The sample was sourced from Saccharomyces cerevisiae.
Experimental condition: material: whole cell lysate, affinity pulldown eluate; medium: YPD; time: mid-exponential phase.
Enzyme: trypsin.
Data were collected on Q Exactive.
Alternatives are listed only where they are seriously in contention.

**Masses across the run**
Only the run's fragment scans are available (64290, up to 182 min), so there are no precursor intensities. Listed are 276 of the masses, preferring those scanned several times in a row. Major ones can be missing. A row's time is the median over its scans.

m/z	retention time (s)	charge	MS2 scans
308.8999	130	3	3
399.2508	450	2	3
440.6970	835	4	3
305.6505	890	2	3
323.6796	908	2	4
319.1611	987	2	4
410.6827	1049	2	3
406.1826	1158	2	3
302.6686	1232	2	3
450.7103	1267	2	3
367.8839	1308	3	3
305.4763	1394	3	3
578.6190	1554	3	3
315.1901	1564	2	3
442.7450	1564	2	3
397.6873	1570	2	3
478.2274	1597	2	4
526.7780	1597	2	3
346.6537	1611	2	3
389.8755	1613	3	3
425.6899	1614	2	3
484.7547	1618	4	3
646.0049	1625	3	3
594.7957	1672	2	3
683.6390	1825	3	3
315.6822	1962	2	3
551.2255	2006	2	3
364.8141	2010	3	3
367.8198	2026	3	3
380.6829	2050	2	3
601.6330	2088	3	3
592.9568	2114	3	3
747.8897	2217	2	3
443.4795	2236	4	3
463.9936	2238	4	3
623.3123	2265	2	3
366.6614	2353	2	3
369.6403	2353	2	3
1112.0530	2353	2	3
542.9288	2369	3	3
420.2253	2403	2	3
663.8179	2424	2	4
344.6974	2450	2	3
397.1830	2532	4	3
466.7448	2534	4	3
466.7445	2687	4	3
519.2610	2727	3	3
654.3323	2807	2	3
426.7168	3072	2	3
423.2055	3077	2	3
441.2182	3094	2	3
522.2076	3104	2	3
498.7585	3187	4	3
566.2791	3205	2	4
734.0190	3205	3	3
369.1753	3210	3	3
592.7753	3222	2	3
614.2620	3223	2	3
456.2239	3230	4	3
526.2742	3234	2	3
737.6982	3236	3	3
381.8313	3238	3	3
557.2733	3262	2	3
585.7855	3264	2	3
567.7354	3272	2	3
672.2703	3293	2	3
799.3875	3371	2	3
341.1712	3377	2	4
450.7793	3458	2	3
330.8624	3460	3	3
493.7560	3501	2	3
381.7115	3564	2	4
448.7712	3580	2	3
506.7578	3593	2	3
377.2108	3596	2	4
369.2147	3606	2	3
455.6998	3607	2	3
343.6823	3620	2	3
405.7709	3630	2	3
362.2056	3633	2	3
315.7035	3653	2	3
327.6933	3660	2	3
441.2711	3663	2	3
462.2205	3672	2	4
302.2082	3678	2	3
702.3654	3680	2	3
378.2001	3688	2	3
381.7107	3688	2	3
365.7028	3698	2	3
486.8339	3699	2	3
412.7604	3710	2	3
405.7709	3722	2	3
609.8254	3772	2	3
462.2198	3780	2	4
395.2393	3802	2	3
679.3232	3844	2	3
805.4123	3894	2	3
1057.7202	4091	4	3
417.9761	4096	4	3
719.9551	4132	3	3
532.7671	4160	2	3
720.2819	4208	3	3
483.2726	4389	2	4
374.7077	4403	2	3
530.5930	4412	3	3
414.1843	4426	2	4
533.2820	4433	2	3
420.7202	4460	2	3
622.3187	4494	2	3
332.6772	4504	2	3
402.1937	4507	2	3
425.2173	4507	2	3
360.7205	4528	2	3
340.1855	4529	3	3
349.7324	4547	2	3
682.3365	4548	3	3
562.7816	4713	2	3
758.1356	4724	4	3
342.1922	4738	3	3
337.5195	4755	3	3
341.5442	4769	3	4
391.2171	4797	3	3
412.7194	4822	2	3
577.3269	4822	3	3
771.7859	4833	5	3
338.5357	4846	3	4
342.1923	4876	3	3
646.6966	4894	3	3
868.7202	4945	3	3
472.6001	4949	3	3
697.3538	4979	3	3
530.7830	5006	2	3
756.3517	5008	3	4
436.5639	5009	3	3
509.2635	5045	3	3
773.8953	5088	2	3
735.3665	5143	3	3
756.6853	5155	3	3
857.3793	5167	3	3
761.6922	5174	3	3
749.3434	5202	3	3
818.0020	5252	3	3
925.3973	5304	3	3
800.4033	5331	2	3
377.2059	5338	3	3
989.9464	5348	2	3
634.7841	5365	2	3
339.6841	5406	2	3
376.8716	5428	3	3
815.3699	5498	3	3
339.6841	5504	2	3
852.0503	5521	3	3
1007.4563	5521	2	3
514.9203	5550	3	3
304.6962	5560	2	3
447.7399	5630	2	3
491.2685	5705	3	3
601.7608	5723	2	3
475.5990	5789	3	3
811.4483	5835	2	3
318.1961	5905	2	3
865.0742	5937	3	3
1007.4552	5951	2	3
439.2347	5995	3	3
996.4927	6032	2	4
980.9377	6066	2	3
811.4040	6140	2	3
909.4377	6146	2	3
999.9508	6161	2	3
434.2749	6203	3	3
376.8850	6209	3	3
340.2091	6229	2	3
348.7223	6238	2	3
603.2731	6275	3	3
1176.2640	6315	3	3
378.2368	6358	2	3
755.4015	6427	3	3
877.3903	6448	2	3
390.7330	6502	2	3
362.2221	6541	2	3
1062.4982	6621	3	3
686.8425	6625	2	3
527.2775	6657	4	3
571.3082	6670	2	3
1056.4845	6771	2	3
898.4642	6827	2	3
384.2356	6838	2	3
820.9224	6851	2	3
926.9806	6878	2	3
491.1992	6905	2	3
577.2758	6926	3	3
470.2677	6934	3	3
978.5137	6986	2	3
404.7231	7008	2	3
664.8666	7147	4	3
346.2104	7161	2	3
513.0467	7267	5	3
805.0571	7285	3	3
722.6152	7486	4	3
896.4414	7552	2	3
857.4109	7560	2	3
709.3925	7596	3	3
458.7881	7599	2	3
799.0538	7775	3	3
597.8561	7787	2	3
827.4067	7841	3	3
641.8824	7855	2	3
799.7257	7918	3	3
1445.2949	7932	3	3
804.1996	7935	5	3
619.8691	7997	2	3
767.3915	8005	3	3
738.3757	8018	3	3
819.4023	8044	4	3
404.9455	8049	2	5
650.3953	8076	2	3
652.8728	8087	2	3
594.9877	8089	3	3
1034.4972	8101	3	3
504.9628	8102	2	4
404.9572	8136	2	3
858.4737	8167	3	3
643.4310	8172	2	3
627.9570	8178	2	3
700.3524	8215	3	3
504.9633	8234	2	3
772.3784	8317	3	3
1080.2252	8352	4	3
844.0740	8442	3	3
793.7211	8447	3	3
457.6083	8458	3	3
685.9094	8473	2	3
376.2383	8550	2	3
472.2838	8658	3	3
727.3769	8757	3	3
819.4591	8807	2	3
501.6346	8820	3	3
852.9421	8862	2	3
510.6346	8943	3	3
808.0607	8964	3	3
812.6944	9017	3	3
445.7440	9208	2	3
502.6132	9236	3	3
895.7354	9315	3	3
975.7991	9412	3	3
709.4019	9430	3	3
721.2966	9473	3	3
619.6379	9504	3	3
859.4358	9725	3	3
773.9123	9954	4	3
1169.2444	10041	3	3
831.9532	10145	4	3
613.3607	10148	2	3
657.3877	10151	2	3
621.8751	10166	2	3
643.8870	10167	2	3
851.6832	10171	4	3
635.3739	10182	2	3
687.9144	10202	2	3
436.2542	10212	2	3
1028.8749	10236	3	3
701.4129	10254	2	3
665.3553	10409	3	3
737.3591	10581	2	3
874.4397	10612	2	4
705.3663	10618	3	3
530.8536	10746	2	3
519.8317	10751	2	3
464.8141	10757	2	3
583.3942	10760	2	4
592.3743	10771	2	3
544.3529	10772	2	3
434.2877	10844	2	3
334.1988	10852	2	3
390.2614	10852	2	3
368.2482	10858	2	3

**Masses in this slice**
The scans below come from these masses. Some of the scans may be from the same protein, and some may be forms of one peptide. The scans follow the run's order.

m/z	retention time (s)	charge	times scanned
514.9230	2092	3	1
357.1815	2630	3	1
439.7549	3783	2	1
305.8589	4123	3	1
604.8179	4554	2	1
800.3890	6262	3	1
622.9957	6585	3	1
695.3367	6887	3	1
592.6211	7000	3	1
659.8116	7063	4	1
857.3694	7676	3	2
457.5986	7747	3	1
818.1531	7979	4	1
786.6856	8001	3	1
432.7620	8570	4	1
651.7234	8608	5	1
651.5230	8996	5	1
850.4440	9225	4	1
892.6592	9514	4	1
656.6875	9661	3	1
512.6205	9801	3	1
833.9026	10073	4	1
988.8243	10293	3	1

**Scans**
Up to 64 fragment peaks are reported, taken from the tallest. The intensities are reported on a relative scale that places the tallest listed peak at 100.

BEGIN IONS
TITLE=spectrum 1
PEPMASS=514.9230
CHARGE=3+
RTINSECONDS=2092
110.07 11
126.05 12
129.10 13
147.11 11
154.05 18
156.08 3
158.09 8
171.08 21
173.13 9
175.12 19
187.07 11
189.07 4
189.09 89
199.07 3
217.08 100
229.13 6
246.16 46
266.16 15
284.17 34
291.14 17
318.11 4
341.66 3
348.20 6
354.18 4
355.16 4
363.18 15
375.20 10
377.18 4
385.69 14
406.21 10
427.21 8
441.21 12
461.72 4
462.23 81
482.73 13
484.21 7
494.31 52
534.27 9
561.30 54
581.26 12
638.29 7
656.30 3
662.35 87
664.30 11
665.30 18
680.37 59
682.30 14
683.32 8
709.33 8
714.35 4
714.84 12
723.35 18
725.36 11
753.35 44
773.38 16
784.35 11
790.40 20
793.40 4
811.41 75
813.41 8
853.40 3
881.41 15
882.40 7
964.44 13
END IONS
Peptide: no confident match

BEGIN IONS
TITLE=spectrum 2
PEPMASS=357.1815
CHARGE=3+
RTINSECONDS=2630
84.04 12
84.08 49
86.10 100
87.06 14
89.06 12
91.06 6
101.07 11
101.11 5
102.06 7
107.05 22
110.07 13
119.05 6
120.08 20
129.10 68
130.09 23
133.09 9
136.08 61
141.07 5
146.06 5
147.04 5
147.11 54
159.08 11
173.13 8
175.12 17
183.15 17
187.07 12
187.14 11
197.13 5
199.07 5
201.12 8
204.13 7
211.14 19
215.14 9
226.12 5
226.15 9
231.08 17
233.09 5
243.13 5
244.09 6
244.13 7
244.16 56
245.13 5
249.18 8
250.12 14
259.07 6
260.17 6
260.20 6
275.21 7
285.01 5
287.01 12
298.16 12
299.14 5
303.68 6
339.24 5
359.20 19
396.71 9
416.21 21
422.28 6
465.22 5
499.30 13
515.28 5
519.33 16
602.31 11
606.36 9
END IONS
Peptide: NYGESPFKK
Certainty: secure, 99%
Fragment assignments:
84.04 imm E-H2O
84.08 imm K-NH3
87.06 a1
101.11 imm K
102.06 imm E
120.08 imm F
129.10 y1-H2O
130.09 y1-NH3
136.08 imm Y
147.11 y1
250.12 a2
260.17 y4²⁺
275.21 y2
303.68 y5²⁺
359.20 y6-H2O²⁺
396.71 y7²⁺
422.28 y3
519.33 y4
606.36 y5

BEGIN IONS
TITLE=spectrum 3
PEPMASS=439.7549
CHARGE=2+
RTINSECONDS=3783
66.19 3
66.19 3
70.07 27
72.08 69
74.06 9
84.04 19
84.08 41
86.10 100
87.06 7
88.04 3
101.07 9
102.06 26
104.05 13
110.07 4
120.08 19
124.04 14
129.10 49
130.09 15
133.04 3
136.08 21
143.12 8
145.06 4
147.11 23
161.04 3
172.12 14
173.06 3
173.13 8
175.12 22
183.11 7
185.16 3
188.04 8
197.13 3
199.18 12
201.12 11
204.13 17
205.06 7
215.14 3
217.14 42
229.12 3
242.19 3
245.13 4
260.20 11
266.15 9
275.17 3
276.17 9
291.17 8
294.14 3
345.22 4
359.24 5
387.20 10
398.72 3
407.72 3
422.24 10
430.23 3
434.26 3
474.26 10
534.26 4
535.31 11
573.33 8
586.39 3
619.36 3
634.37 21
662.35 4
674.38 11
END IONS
Peptide: MIVTSSLK
Certainty: secure, 98%
Fragment assignments:
72.08 imm V
74.06 imm T
84.08 imm K-NH3
86.10 imm L/I
104.05 imm M
129.10 y1-H2O
130.09 y1-NH3
147.11 y1
217.14 a2
242.19 y2-H2O
245.13 b2
260.20 y2
434.26 y4
535.31 y5
634.37 y6

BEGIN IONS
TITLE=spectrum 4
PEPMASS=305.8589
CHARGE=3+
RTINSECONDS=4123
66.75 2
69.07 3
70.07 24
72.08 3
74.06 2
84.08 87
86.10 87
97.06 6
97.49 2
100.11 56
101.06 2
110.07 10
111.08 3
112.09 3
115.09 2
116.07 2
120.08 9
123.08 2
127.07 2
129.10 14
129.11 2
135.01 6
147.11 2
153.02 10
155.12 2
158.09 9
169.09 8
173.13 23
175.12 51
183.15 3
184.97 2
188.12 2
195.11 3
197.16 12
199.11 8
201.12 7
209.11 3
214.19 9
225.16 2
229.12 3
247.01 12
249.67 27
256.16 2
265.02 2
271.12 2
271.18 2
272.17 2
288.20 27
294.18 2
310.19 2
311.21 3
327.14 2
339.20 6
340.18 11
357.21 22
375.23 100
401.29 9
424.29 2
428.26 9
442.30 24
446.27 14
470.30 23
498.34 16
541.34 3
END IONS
Peptide: KIDLASIR
Certainty: secure, 99%
Fragment assignments:
84.08 imm K-NH3
86.10 imm L/I
112.09 imm R-NH3
158.09 y1-NH3
173.13 int SI-CO
175.12 y1
188.12 y3²⁺
201.12 int SI
214.19 a2
225.16 b2-NH3
229.12 int ID
288.20 y2
339.20 b3-H2O
340.18 b3-NH3
357.21 b3
375.23 y3
428.26 y4-H2O
442.30 a4
446.27 y4
470.30 b4
541.34 b5

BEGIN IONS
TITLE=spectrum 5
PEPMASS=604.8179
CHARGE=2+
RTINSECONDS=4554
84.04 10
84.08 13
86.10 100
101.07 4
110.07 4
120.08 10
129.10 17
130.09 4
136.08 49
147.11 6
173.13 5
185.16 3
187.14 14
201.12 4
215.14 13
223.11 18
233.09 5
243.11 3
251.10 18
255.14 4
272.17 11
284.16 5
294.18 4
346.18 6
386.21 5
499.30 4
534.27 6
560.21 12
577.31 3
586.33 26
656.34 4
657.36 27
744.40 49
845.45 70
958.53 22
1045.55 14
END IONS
Peptide: YSITSASLNPR
Certainty: secure, 99%
Fragment assignments:
86.10 imm L/I
136.08 imm Y
173.13 int SI-CO
187.14 int IT-CO
201.12 int SI
215.14 int IT
223.11 a2
233.09 b2-H2O
251.10 b2
255.14 y2-NH3
272.17 y2
346.18 b3-H2O
386.21 y3
499.30 y4
586.33 y5
657.36 y6
744.40 y7
845.45 y8
958.53 y9

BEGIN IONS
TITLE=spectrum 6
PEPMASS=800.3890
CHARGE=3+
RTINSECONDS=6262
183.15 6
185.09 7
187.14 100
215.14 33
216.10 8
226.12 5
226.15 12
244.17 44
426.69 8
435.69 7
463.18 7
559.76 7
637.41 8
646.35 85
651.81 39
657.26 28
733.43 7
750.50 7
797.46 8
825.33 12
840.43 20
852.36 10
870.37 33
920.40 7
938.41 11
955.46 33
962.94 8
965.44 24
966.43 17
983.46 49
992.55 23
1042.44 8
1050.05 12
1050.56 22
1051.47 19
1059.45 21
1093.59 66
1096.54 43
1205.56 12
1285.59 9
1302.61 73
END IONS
Peptide: no reliable match

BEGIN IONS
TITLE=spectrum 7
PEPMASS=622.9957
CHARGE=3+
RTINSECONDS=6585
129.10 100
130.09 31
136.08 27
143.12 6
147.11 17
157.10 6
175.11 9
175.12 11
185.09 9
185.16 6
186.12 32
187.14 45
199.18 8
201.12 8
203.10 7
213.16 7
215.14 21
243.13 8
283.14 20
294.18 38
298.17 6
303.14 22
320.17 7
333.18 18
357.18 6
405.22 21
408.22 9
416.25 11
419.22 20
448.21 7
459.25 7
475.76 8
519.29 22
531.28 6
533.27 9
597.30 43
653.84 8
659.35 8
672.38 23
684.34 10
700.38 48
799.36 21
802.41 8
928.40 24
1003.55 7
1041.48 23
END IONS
Peptide: YRPPSVHLDQLLDGKE
Certainty: secure, 99%
Fragment assignments:
136.08 imm Y
303.14 b2-NH3
320.17 b2
333.18 y3
357.18 int LDQ
419.22 b7²⁺
448.21 y4
475.76 b8²⁺
533.27 b9²⁺
597.30 b10²⁺
653.84 b11²⁺
672.38 a6
700.38 b6

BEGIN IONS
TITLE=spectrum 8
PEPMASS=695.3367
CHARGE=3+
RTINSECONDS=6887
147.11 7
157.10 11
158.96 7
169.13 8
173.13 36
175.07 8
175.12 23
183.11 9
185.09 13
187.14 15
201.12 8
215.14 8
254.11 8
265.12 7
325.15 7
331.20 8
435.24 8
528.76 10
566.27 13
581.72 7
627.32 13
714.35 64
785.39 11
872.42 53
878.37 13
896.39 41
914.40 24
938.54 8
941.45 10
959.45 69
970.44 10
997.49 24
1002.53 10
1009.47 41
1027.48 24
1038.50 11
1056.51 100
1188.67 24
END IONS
Peptide: SPIHMSSSSLPSSASSAFFR picked at isotope +1
Certainty: secure, 99%
Fragment assignments:
157.10 a2
173.13 int SL-CO
175.07 int SS
175.12 y1
183.11 int SL-H2O
185.09 b2
201.12 int SL
435.24 b4
528.76 y10²⁺
566.27 b5
627.32 y5
714.35 y6
785.39 y7
872.42 y8
896.39 b9-H2O
914.40 b9
941.45 y9-H2O
959.45 y9
1009.47 b10-H2O
1027.48 b10
1038.50 y10-H2O
1056.51 y10

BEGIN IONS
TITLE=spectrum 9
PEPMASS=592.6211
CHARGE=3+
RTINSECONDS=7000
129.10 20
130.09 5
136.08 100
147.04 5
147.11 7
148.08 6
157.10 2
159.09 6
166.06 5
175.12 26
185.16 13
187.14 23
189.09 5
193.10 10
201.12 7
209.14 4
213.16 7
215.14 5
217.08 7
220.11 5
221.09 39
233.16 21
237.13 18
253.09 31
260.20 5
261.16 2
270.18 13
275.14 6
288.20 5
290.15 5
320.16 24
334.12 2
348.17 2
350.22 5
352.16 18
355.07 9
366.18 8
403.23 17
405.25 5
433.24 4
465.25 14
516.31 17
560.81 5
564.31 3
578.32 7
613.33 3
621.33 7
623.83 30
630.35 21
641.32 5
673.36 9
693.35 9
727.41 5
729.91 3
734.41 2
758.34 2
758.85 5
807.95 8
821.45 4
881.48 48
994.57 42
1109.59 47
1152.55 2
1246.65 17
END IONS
Peptide: FLSEFTDDKN[+0.9840]GNFLK
Certainty: probable, 90%
Fragment assignments:
129.10 y1-H2O
130.09 y1-NH3
147.11 y1
233.16 a2
260.20 y2
261.16 b2
578.32 y5
693.35 y6
758.34 y13²⁺
821.45 y7
1152.55 y10

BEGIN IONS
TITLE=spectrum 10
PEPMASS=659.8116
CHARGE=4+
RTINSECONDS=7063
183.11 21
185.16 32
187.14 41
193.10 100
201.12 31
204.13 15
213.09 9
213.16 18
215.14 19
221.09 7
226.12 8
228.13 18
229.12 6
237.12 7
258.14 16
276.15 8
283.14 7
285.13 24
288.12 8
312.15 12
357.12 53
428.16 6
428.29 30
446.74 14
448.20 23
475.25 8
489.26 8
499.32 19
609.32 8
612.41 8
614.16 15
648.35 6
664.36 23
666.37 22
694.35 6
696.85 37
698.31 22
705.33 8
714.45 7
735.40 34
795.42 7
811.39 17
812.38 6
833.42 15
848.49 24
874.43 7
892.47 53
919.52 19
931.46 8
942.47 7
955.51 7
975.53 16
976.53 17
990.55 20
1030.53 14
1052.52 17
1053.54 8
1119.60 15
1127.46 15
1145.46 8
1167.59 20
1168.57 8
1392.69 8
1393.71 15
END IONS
Peptide: GYYFHFAGDSVPQHVQQWNVEK
Certainty: probable, 90%
Fragment assignments:
193.10 a2
221.09 b2
258.14 y2-H2O
276.15 y2
448.20 int YFH
489.26 y4
696.85 y11²⁺
931.46 y7
1030.53 y8
1127.46 b10-H2O
1145.46 b10
1167.59 y9
1392.69 y11

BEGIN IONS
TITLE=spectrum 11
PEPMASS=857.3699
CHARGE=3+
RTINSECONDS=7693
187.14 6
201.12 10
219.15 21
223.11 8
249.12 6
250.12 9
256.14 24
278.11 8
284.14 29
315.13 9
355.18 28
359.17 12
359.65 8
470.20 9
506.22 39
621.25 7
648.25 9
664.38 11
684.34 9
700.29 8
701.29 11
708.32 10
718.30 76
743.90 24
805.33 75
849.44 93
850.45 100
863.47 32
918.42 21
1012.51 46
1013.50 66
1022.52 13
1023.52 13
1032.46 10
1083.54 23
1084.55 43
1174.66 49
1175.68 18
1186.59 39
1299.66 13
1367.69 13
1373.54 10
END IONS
Peptide: FTDSTNPFNYTSYNLSPDSEDR
Certainty: probable, 90%
Fragment assignments:
249.12 b2
359.65 y6²⁺
506.22 y4
621.25 y5
700.29 y6-H2O
718.30 y6
805.33 y7
918.42 y8
1032.46 y9

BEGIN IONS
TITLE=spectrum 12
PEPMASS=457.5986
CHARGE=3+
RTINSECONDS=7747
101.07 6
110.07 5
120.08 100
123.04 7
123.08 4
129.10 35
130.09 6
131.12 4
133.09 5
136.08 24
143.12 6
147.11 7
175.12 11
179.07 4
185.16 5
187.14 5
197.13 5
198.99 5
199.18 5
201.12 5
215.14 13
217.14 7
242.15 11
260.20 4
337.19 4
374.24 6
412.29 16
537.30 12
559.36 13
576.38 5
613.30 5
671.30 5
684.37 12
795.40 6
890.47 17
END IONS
Peptide: KLLGFQFYNLK
Certainty: secure, 99%
Fragment assignments:
101.07 imm Q
120.08 imm F
129.10 y1-H2O
130.09 y1-NH3
136.08 imm Y
147.11 y1
260.20 y2
374.24 y3
412.29 b4
537.30 y4
559.36 b5
684.37 y5
795.40 y6-NH3

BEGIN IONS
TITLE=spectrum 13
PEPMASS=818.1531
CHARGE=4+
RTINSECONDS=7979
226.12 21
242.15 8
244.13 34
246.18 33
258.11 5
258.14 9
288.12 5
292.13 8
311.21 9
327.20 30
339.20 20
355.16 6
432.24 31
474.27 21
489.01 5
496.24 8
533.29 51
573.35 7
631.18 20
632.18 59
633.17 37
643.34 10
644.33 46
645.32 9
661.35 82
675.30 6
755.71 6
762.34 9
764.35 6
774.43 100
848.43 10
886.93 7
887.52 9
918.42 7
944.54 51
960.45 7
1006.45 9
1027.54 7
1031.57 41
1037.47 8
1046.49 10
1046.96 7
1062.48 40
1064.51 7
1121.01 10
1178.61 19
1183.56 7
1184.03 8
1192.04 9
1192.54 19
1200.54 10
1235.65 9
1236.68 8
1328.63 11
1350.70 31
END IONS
Peptide: AATLYC[+45.9877]LSHGHKPYAIM[+15.9949]N[+0.9840]GFSGLIQTGEVK
Certainty: probable, 85%
Runners-up: AATLYC[+45.9877]LSHGHKPYAIM[+15.9949]NGFSGLIQTGEVK picked at isotope +1, outside chance, 10%
Fragment assignments (best match):
226.12 b3-H2O
242.15 int IQ
244.13 b3
246.18 y2
258.14 y5-H2O²⁺
288.12 int TGE
292.13 int GFS
339.20 b4-H2O
432.24 y4
533.29 y5
643.34 y6-H2O
644.33 y6-NH3
661.35 y6
764.35 b7-H2O
774.43 y7
886.93 b16²⁺
887.52 y8
944.54 y9
960.45 b17²⁺
1006.45 b9
1031.57 y10
1037.47 b19-H2O²⁺
1046.49 b19²⁺
1192.04 b22²⁺
1192.54 b22²⁺ 13C
1200.54 b11
1235.65 y12
1328.63 b12
1350.70 y13

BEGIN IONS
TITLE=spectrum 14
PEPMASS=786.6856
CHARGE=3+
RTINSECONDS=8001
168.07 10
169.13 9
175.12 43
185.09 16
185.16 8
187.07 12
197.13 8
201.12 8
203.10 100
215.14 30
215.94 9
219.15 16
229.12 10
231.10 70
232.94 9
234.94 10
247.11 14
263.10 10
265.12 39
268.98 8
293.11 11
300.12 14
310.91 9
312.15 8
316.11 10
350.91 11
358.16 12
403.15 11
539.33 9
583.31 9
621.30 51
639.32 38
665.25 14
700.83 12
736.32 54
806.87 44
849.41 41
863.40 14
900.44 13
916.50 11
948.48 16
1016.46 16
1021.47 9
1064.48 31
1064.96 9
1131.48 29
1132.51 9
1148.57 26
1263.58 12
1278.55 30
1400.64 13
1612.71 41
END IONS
Peptide: TESADELPDHDAEVLDSIMDR
Certainty: secure, 99%
Fragment assignments:
175.12 y1
187.07 int AD
201.12 int SI
203.10 a2
229.12 int EV
231.10 b2
300.12 b3-H2O
316.11 int ADE
358.16 int DEL
403.15 int ESAD
621.30 y5
665.25 int PDHDAE
700.83 y12²⁺
736.32 y6
806.87 y14²⁺
849.41 y7
863.40 y15²⁺
948.48 y8
1064.48 y19²⁺
1148.57 y10
1263.58 y11
1400.64 y12
1612.71 y14

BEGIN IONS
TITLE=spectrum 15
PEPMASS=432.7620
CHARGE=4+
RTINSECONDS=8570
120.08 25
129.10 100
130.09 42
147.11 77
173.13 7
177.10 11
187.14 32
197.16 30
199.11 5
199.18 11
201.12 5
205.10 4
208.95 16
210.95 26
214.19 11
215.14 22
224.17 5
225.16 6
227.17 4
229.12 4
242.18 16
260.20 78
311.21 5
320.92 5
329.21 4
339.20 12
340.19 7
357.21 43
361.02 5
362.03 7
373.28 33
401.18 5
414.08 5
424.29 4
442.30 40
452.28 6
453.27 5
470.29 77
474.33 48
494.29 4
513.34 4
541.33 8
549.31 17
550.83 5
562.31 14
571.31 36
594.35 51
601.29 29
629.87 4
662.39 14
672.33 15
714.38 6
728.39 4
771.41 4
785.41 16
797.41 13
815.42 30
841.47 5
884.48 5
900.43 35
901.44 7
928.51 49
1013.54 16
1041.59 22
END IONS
Relative to scan 4, the neutral mass is about 812.46 Da heavier. Shared peaks include scan 4's b3, b4 and b5. Moved by the same mass, divided by the ion's charge: scan 4's y3²⁺ to 594.35 (y10²⁺ here).
Peptide: KIDLASIREDITLLK
Certainty: secure, 99%
Fragment assignments:
129.10 y1-H2O
130.09 y1-NH3
147.11 y1
173.13 int SI-CO
187.14 y3²⁺
199.18 int LL-CO
201.12 int SI
214.19 a2
215.14 int IT
224.17 b2-H2O
225.16 b2-NH3
227.17 int LL
229.12 int ID
242.18 b2
260.20 y2
329.21 a3
339.20 b3-H2O
340.19 b3-NH3
357.21 b3
373.28 y3
401.18 int RED
442.30 a4
452.28 b4-H2O
453.27 b4-NH3
470.29 b4
474.33 y4
494.29 y8²⁺
541.33 b5
550.83 y9²⁺
562.31 b10-H2O²⁺
571.31 b10²⁺
594.35 y10²⁺
629.87 y11²⁺

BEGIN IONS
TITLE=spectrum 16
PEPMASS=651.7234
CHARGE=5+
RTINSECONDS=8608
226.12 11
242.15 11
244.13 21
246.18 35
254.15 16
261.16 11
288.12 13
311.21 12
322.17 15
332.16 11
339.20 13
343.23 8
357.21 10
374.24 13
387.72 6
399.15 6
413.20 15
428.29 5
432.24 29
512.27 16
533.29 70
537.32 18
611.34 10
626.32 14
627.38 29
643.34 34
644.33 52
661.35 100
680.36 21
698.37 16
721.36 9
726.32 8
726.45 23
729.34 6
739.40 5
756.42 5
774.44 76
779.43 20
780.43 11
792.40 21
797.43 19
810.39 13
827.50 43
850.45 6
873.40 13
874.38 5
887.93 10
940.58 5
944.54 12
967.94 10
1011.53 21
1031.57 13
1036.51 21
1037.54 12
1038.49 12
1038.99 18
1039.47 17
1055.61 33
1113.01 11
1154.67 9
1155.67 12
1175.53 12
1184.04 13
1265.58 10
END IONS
Peptide: AATLYC[+47.9847]LSHGHKPYAIMNGFSGLIQTGEVK
Certainty: outside chance, 30%
Fragment assignments:
226.12 b3-H2O
242.15 int IQ
244.13 b3
246.18 y2
288.12 int TGE
322.17 y6-H2O²⁺
332.16 int PYA
339.20 b4-H2O
357.21 b4
387.72 y7²⁺
432.24 y4
533.29 y5
643.34 y6-H2O
644.33 y6-NH3
661.35 y6
756.42 y7-H2O
774.44 y7
887.93 b16²⁺
944.54 y9
1031.57 y10
1038.99 b19²⁺
1175.53 b22-H2O²⁺

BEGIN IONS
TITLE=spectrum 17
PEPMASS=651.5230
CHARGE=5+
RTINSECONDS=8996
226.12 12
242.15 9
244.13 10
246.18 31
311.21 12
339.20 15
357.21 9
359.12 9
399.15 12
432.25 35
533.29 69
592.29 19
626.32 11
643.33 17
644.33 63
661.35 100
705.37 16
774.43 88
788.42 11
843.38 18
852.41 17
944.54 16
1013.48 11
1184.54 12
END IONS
Against scan 13, this peptide measures about 16.00 Da lighter. Shared peaks include that scan's b3, y2, y4, y5, y6, y7 and y9.
Peptide: AATLYC[+45.9877]LSHGHKPYAIMN[+0.9840]GFSGLIQTGEVK
Certainty: probable, 85%
Fragment assignments:
226.12 b3-H2O
242.15 int IQ
244.13 b3
246.18 y2
339.20 b4-H2O
357.21 b4
432.25 y4
533.29 y5
643.33 y6-H2O
644.33 y6-NH3
661.35 y6
774.43 y7
944.54 y9

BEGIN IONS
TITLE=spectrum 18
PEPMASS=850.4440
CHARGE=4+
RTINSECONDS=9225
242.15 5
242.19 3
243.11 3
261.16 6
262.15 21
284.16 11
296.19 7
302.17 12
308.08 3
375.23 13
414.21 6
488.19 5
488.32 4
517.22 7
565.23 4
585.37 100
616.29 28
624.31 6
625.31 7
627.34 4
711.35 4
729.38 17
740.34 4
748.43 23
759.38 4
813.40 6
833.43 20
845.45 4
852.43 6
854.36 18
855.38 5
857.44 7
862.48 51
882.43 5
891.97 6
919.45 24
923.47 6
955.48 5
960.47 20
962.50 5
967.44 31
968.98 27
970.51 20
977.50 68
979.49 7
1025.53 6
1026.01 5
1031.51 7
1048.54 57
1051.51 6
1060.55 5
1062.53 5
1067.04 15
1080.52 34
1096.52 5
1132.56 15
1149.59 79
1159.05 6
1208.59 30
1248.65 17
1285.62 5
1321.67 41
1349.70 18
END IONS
Peptide: TASHNIDDILQLKDDTGVITVTADNYPLLSR
Certainty: secure, 99%
Fragment assignments:
242.15 int LQ
242.19 int LK
262.15 y2
284.16 int TVT-H2O
302.17 int TVT
375.23 y3
488.32 y4
585.37 y5
624.31 b6
748.43 y6
845.45 y7-NH3
854.36 b8
862.48 y7
882.43 b16-NH3²⁺
919.45 b17²⁺
960.47 y8-NH3
967.44 b9
968.98 b18²⁺
977.50 y8
1025.53 b19²⁺
1031.51 y9-NH3
1048.54 y9
1067.04 b20-H2O²⁺
1132.56 y10-NH3
1149.59 y10
1208.59 b11
1248.65 y11
1321.67 b12
1349.70 y12

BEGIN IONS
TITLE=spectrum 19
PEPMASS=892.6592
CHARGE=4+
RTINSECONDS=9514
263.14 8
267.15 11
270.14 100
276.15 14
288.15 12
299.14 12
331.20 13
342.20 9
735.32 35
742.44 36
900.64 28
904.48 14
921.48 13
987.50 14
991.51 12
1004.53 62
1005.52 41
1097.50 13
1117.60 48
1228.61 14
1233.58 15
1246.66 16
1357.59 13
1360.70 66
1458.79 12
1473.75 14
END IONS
Peptide: STVYYFNHNDM[+15.9949]NSLEC[+45.9877]LLNELTEQEKLEK picked at isotope +1
Certainty: favoured, 80%
Fragment assignments:
263.14 int VY
270.14 b3-H2O
276.15 y2
288.15 b3
987.50 y8-NH3
1004.53 y8
1117.60 y9
1246.66 y10
1360.70 y11
1473.75 y12

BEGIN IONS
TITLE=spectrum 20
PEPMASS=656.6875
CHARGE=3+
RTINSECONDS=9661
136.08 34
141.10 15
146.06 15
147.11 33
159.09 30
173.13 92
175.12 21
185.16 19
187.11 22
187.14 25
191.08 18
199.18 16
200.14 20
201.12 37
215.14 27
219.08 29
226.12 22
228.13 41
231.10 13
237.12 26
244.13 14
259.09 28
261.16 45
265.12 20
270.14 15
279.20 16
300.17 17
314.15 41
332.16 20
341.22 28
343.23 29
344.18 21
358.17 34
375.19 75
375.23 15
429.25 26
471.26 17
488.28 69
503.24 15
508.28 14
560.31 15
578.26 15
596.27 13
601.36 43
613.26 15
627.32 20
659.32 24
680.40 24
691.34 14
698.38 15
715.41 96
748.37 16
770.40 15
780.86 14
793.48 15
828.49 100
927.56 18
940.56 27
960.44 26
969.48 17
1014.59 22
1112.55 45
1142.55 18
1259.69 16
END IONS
Peptide: MSLYTLGSTSVLNLLNNK
Certainty: secure, 99%
Fragment assignments:
136.08 imm Y
147.11 y1
173.13 int SL-CO
187.11 int SV
187.14 int TL-CO
191.08 a2
200.14 int LN-CO
201.12 int SL
215.14 int TL
219.08 b2
228.13 int LN
237.12 int YT-CO
244.13 y2-NH3
261.16 y2
265.12 int YT
314.15 b3-H2O
332.16 b3
341.22 int LNL
358.17 y3-NH3
375.19 y3
471.26 y4-NH3
488.28 y4
578.26 b5-H2O
596.27 b5
601.36 y5
691.34 b6-H2O
698.38 y6-NH3
715.41 y6
748.37 b7-H2O
828.49 y7
927.56 y8
1014.59 y9
1259.69 y12

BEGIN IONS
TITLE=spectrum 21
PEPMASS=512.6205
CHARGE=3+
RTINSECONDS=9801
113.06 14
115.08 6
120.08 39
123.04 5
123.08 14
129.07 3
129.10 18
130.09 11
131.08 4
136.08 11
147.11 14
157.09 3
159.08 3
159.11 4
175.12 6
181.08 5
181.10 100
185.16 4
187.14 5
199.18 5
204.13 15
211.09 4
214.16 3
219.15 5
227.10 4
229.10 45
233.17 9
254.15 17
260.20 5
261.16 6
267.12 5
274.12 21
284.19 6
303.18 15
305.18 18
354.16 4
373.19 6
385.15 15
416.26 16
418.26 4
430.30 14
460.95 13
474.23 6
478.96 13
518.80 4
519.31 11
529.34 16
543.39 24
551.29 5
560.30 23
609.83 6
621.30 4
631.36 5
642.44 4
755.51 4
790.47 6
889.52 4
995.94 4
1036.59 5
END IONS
Peptide: TPFQFADSVIGLIK
Certainty: secure, 99%
Fragment assignments:
120.08 imm F
129.10 y1-H2O
130.09 y1-NH3
147.11 y1
181.10 b2-H2O
187.14 y3²⁺
260.20 y2
284.19 int IGL
373.19 int PFQ
430.30 y4
474.23 b4
543.39 y5
621.30 b5

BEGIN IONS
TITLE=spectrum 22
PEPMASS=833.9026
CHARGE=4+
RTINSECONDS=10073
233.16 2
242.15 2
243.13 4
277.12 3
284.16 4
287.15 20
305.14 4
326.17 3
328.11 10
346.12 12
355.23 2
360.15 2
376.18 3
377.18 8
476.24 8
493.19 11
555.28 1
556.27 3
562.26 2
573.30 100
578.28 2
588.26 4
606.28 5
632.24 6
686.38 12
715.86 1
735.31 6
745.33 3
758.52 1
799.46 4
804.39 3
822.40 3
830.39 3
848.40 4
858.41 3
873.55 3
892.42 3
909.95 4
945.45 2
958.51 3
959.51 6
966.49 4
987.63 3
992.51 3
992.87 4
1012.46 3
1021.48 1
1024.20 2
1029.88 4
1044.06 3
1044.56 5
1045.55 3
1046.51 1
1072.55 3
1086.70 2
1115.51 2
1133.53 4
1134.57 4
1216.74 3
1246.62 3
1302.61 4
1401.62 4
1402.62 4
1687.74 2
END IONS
Peptide: DTEFIELYENFLSTTVKDDGSELLPVSDR
Certainty: probable, 90%
Fragment assignments:
243.13 int IE
277.12 int EF
284.16 int PVS
287.15 y5²⁺
328.11 b3-H2O
346.12 b3
360.15 y3-NH3
377.18 y3
476.24 y4
493.19 b4
555.28 y5-H2O
556.27 y5-NH3
573.30 y5
578.28 a5
588.26 b5-H2O
606.28 b5
686.38 y6
715.86 y13²⁺
735.31 b6
799.46 y7
830.39 b7-H2O
848.40 b7
909.95 y17²⁺
966.49 y18²⁺
1072.55 y10
1302.61 y12
1401.62 b11
1402.62 b11 13C

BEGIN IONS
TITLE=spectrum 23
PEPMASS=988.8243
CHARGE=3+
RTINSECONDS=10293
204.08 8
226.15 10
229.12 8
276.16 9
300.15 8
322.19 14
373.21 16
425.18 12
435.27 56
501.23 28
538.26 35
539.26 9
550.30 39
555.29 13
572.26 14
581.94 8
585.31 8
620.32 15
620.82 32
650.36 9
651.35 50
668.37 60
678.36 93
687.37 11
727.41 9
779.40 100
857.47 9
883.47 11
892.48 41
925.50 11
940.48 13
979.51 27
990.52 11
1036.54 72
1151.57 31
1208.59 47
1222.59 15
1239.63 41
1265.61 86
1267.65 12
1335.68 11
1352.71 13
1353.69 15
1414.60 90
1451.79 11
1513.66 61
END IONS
Peptide: QAAGNLISQGIDALVVC[+45.9877]GGDGSLTGADLFR
Certainty: secure, 99%
Fragment assignments:
229.12 int ID
300.15 int IDA
322.19 y2
425.18 b5-NH3
435.27 y3
538.26 b6-NH3
550.30 y4
555.29 b6
650.36 b7-H2O
651.35 b7-NH3
668.37 b7
678.36 y6
779.40 y7
883.47 b9
892.48 y8
940.48 b10
979.51 y9
1036.54 y10
1151.57 y11
1208.59 y12
1222.59 b13-NH3
1239.63 b13
1265.61 y13
1335.68 b14-NH3
1352.71 b14
1414.60 y14
1451.79 b15
1513.66 y15

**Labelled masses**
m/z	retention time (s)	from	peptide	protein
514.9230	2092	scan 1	not assigned	-
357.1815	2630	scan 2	NYGESPFKK	AGP2
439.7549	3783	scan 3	MIVTSSLK	TGL4
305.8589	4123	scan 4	KIDLASIR	PFK1
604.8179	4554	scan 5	YSITSASLNPR	TGL4
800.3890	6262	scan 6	not assigned	-
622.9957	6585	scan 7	YRPPSVHLDQLLDGKE	CSI2
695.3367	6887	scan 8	SPIHMSSSSLPSSASSAFFR picked at isotope +1	CDC25
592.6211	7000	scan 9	FLSEFTDDKN[+0.9840]GNFLK	CDC25
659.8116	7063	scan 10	GYYFHFAGDSVPQHVQQWNVEK	CDC73
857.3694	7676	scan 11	FTDSTNPFNYTSYNLSPDSEDR	CSI2
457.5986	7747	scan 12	KLLGFQFYNLK	ARI1
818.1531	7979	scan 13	AATLYC[+45.9877]LSHGHKPYAIM[+15.9949]N[+0.9840]GFSGLIQTGEVK	PFK1
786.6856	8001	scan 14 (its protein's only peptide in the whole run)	TESADELPDHDAEVLDSIMDR	KTR4 (rests on one peptide)
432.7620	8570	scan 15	KIDLASIREDITLLK	PFK1
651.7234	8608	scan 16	AATLYC[+47.9847]LSHGHKPYAIMNGFSGLIQTGEVK (only a guess)	PFK1, if the peptide is right
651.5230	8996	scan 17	AATLYC[+45.9877]LSHGHKPYAIMN[+0.9840]GFSGLIQTGEVK	PFK1
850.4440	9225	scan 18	TASHNIDDILQLKDDTGVITVTADNYPLLSR	OST6
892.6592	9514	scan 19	STVYYFNHNDM[+15.9949]NSLEC[+45.9877]LLNELTEQEKLEK picked at isotope +1 (uncertain)	LCB1, if the peptide is right
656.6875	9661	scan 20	MSLYTLGSTSVLNLLNNK	CSI2
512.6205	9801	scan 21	TPFQFADSVIGLIK	TGL4
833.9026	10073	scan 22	DTEFIELYENFLSTTVKDDGSELLPVSDR	PFK1
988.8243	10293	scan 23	QAAGNLISQGIDALVVC[+45.9877]GGDGSLTGADLFR	PFK1

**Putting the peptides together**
- Scans 3, 5 and 21: 3 peptides of Triacylglycerol lipase 4 (TGL4, P36165). These scans cover residues 633-654 and 721-731 of its 910 residues.
- Scans 4, 13, 15, 17, 22 and 23: 5 peptides of ATP-dependent 6-phosphofructokinase subunit alpha (PFK1, P16861). These scans cover residues 290-319, 565-593, 614-643 and 793-807 of its 987 residues. Scan 16 may belong here too.
- Scans 7, 11 and 20: 3 peptides of Chitin synthase 3 complex protein CSI2 (CSI2, Q08054). These scans cover residues 216-233, 290-311 and 326-341 of its 341 residues.
- Scans 8 and 9: 2 peptides of Cell division control protein 25 (CDC25, P04821). These scans cover residues 1276-1295 and 1563-1577 of its 1589 residues.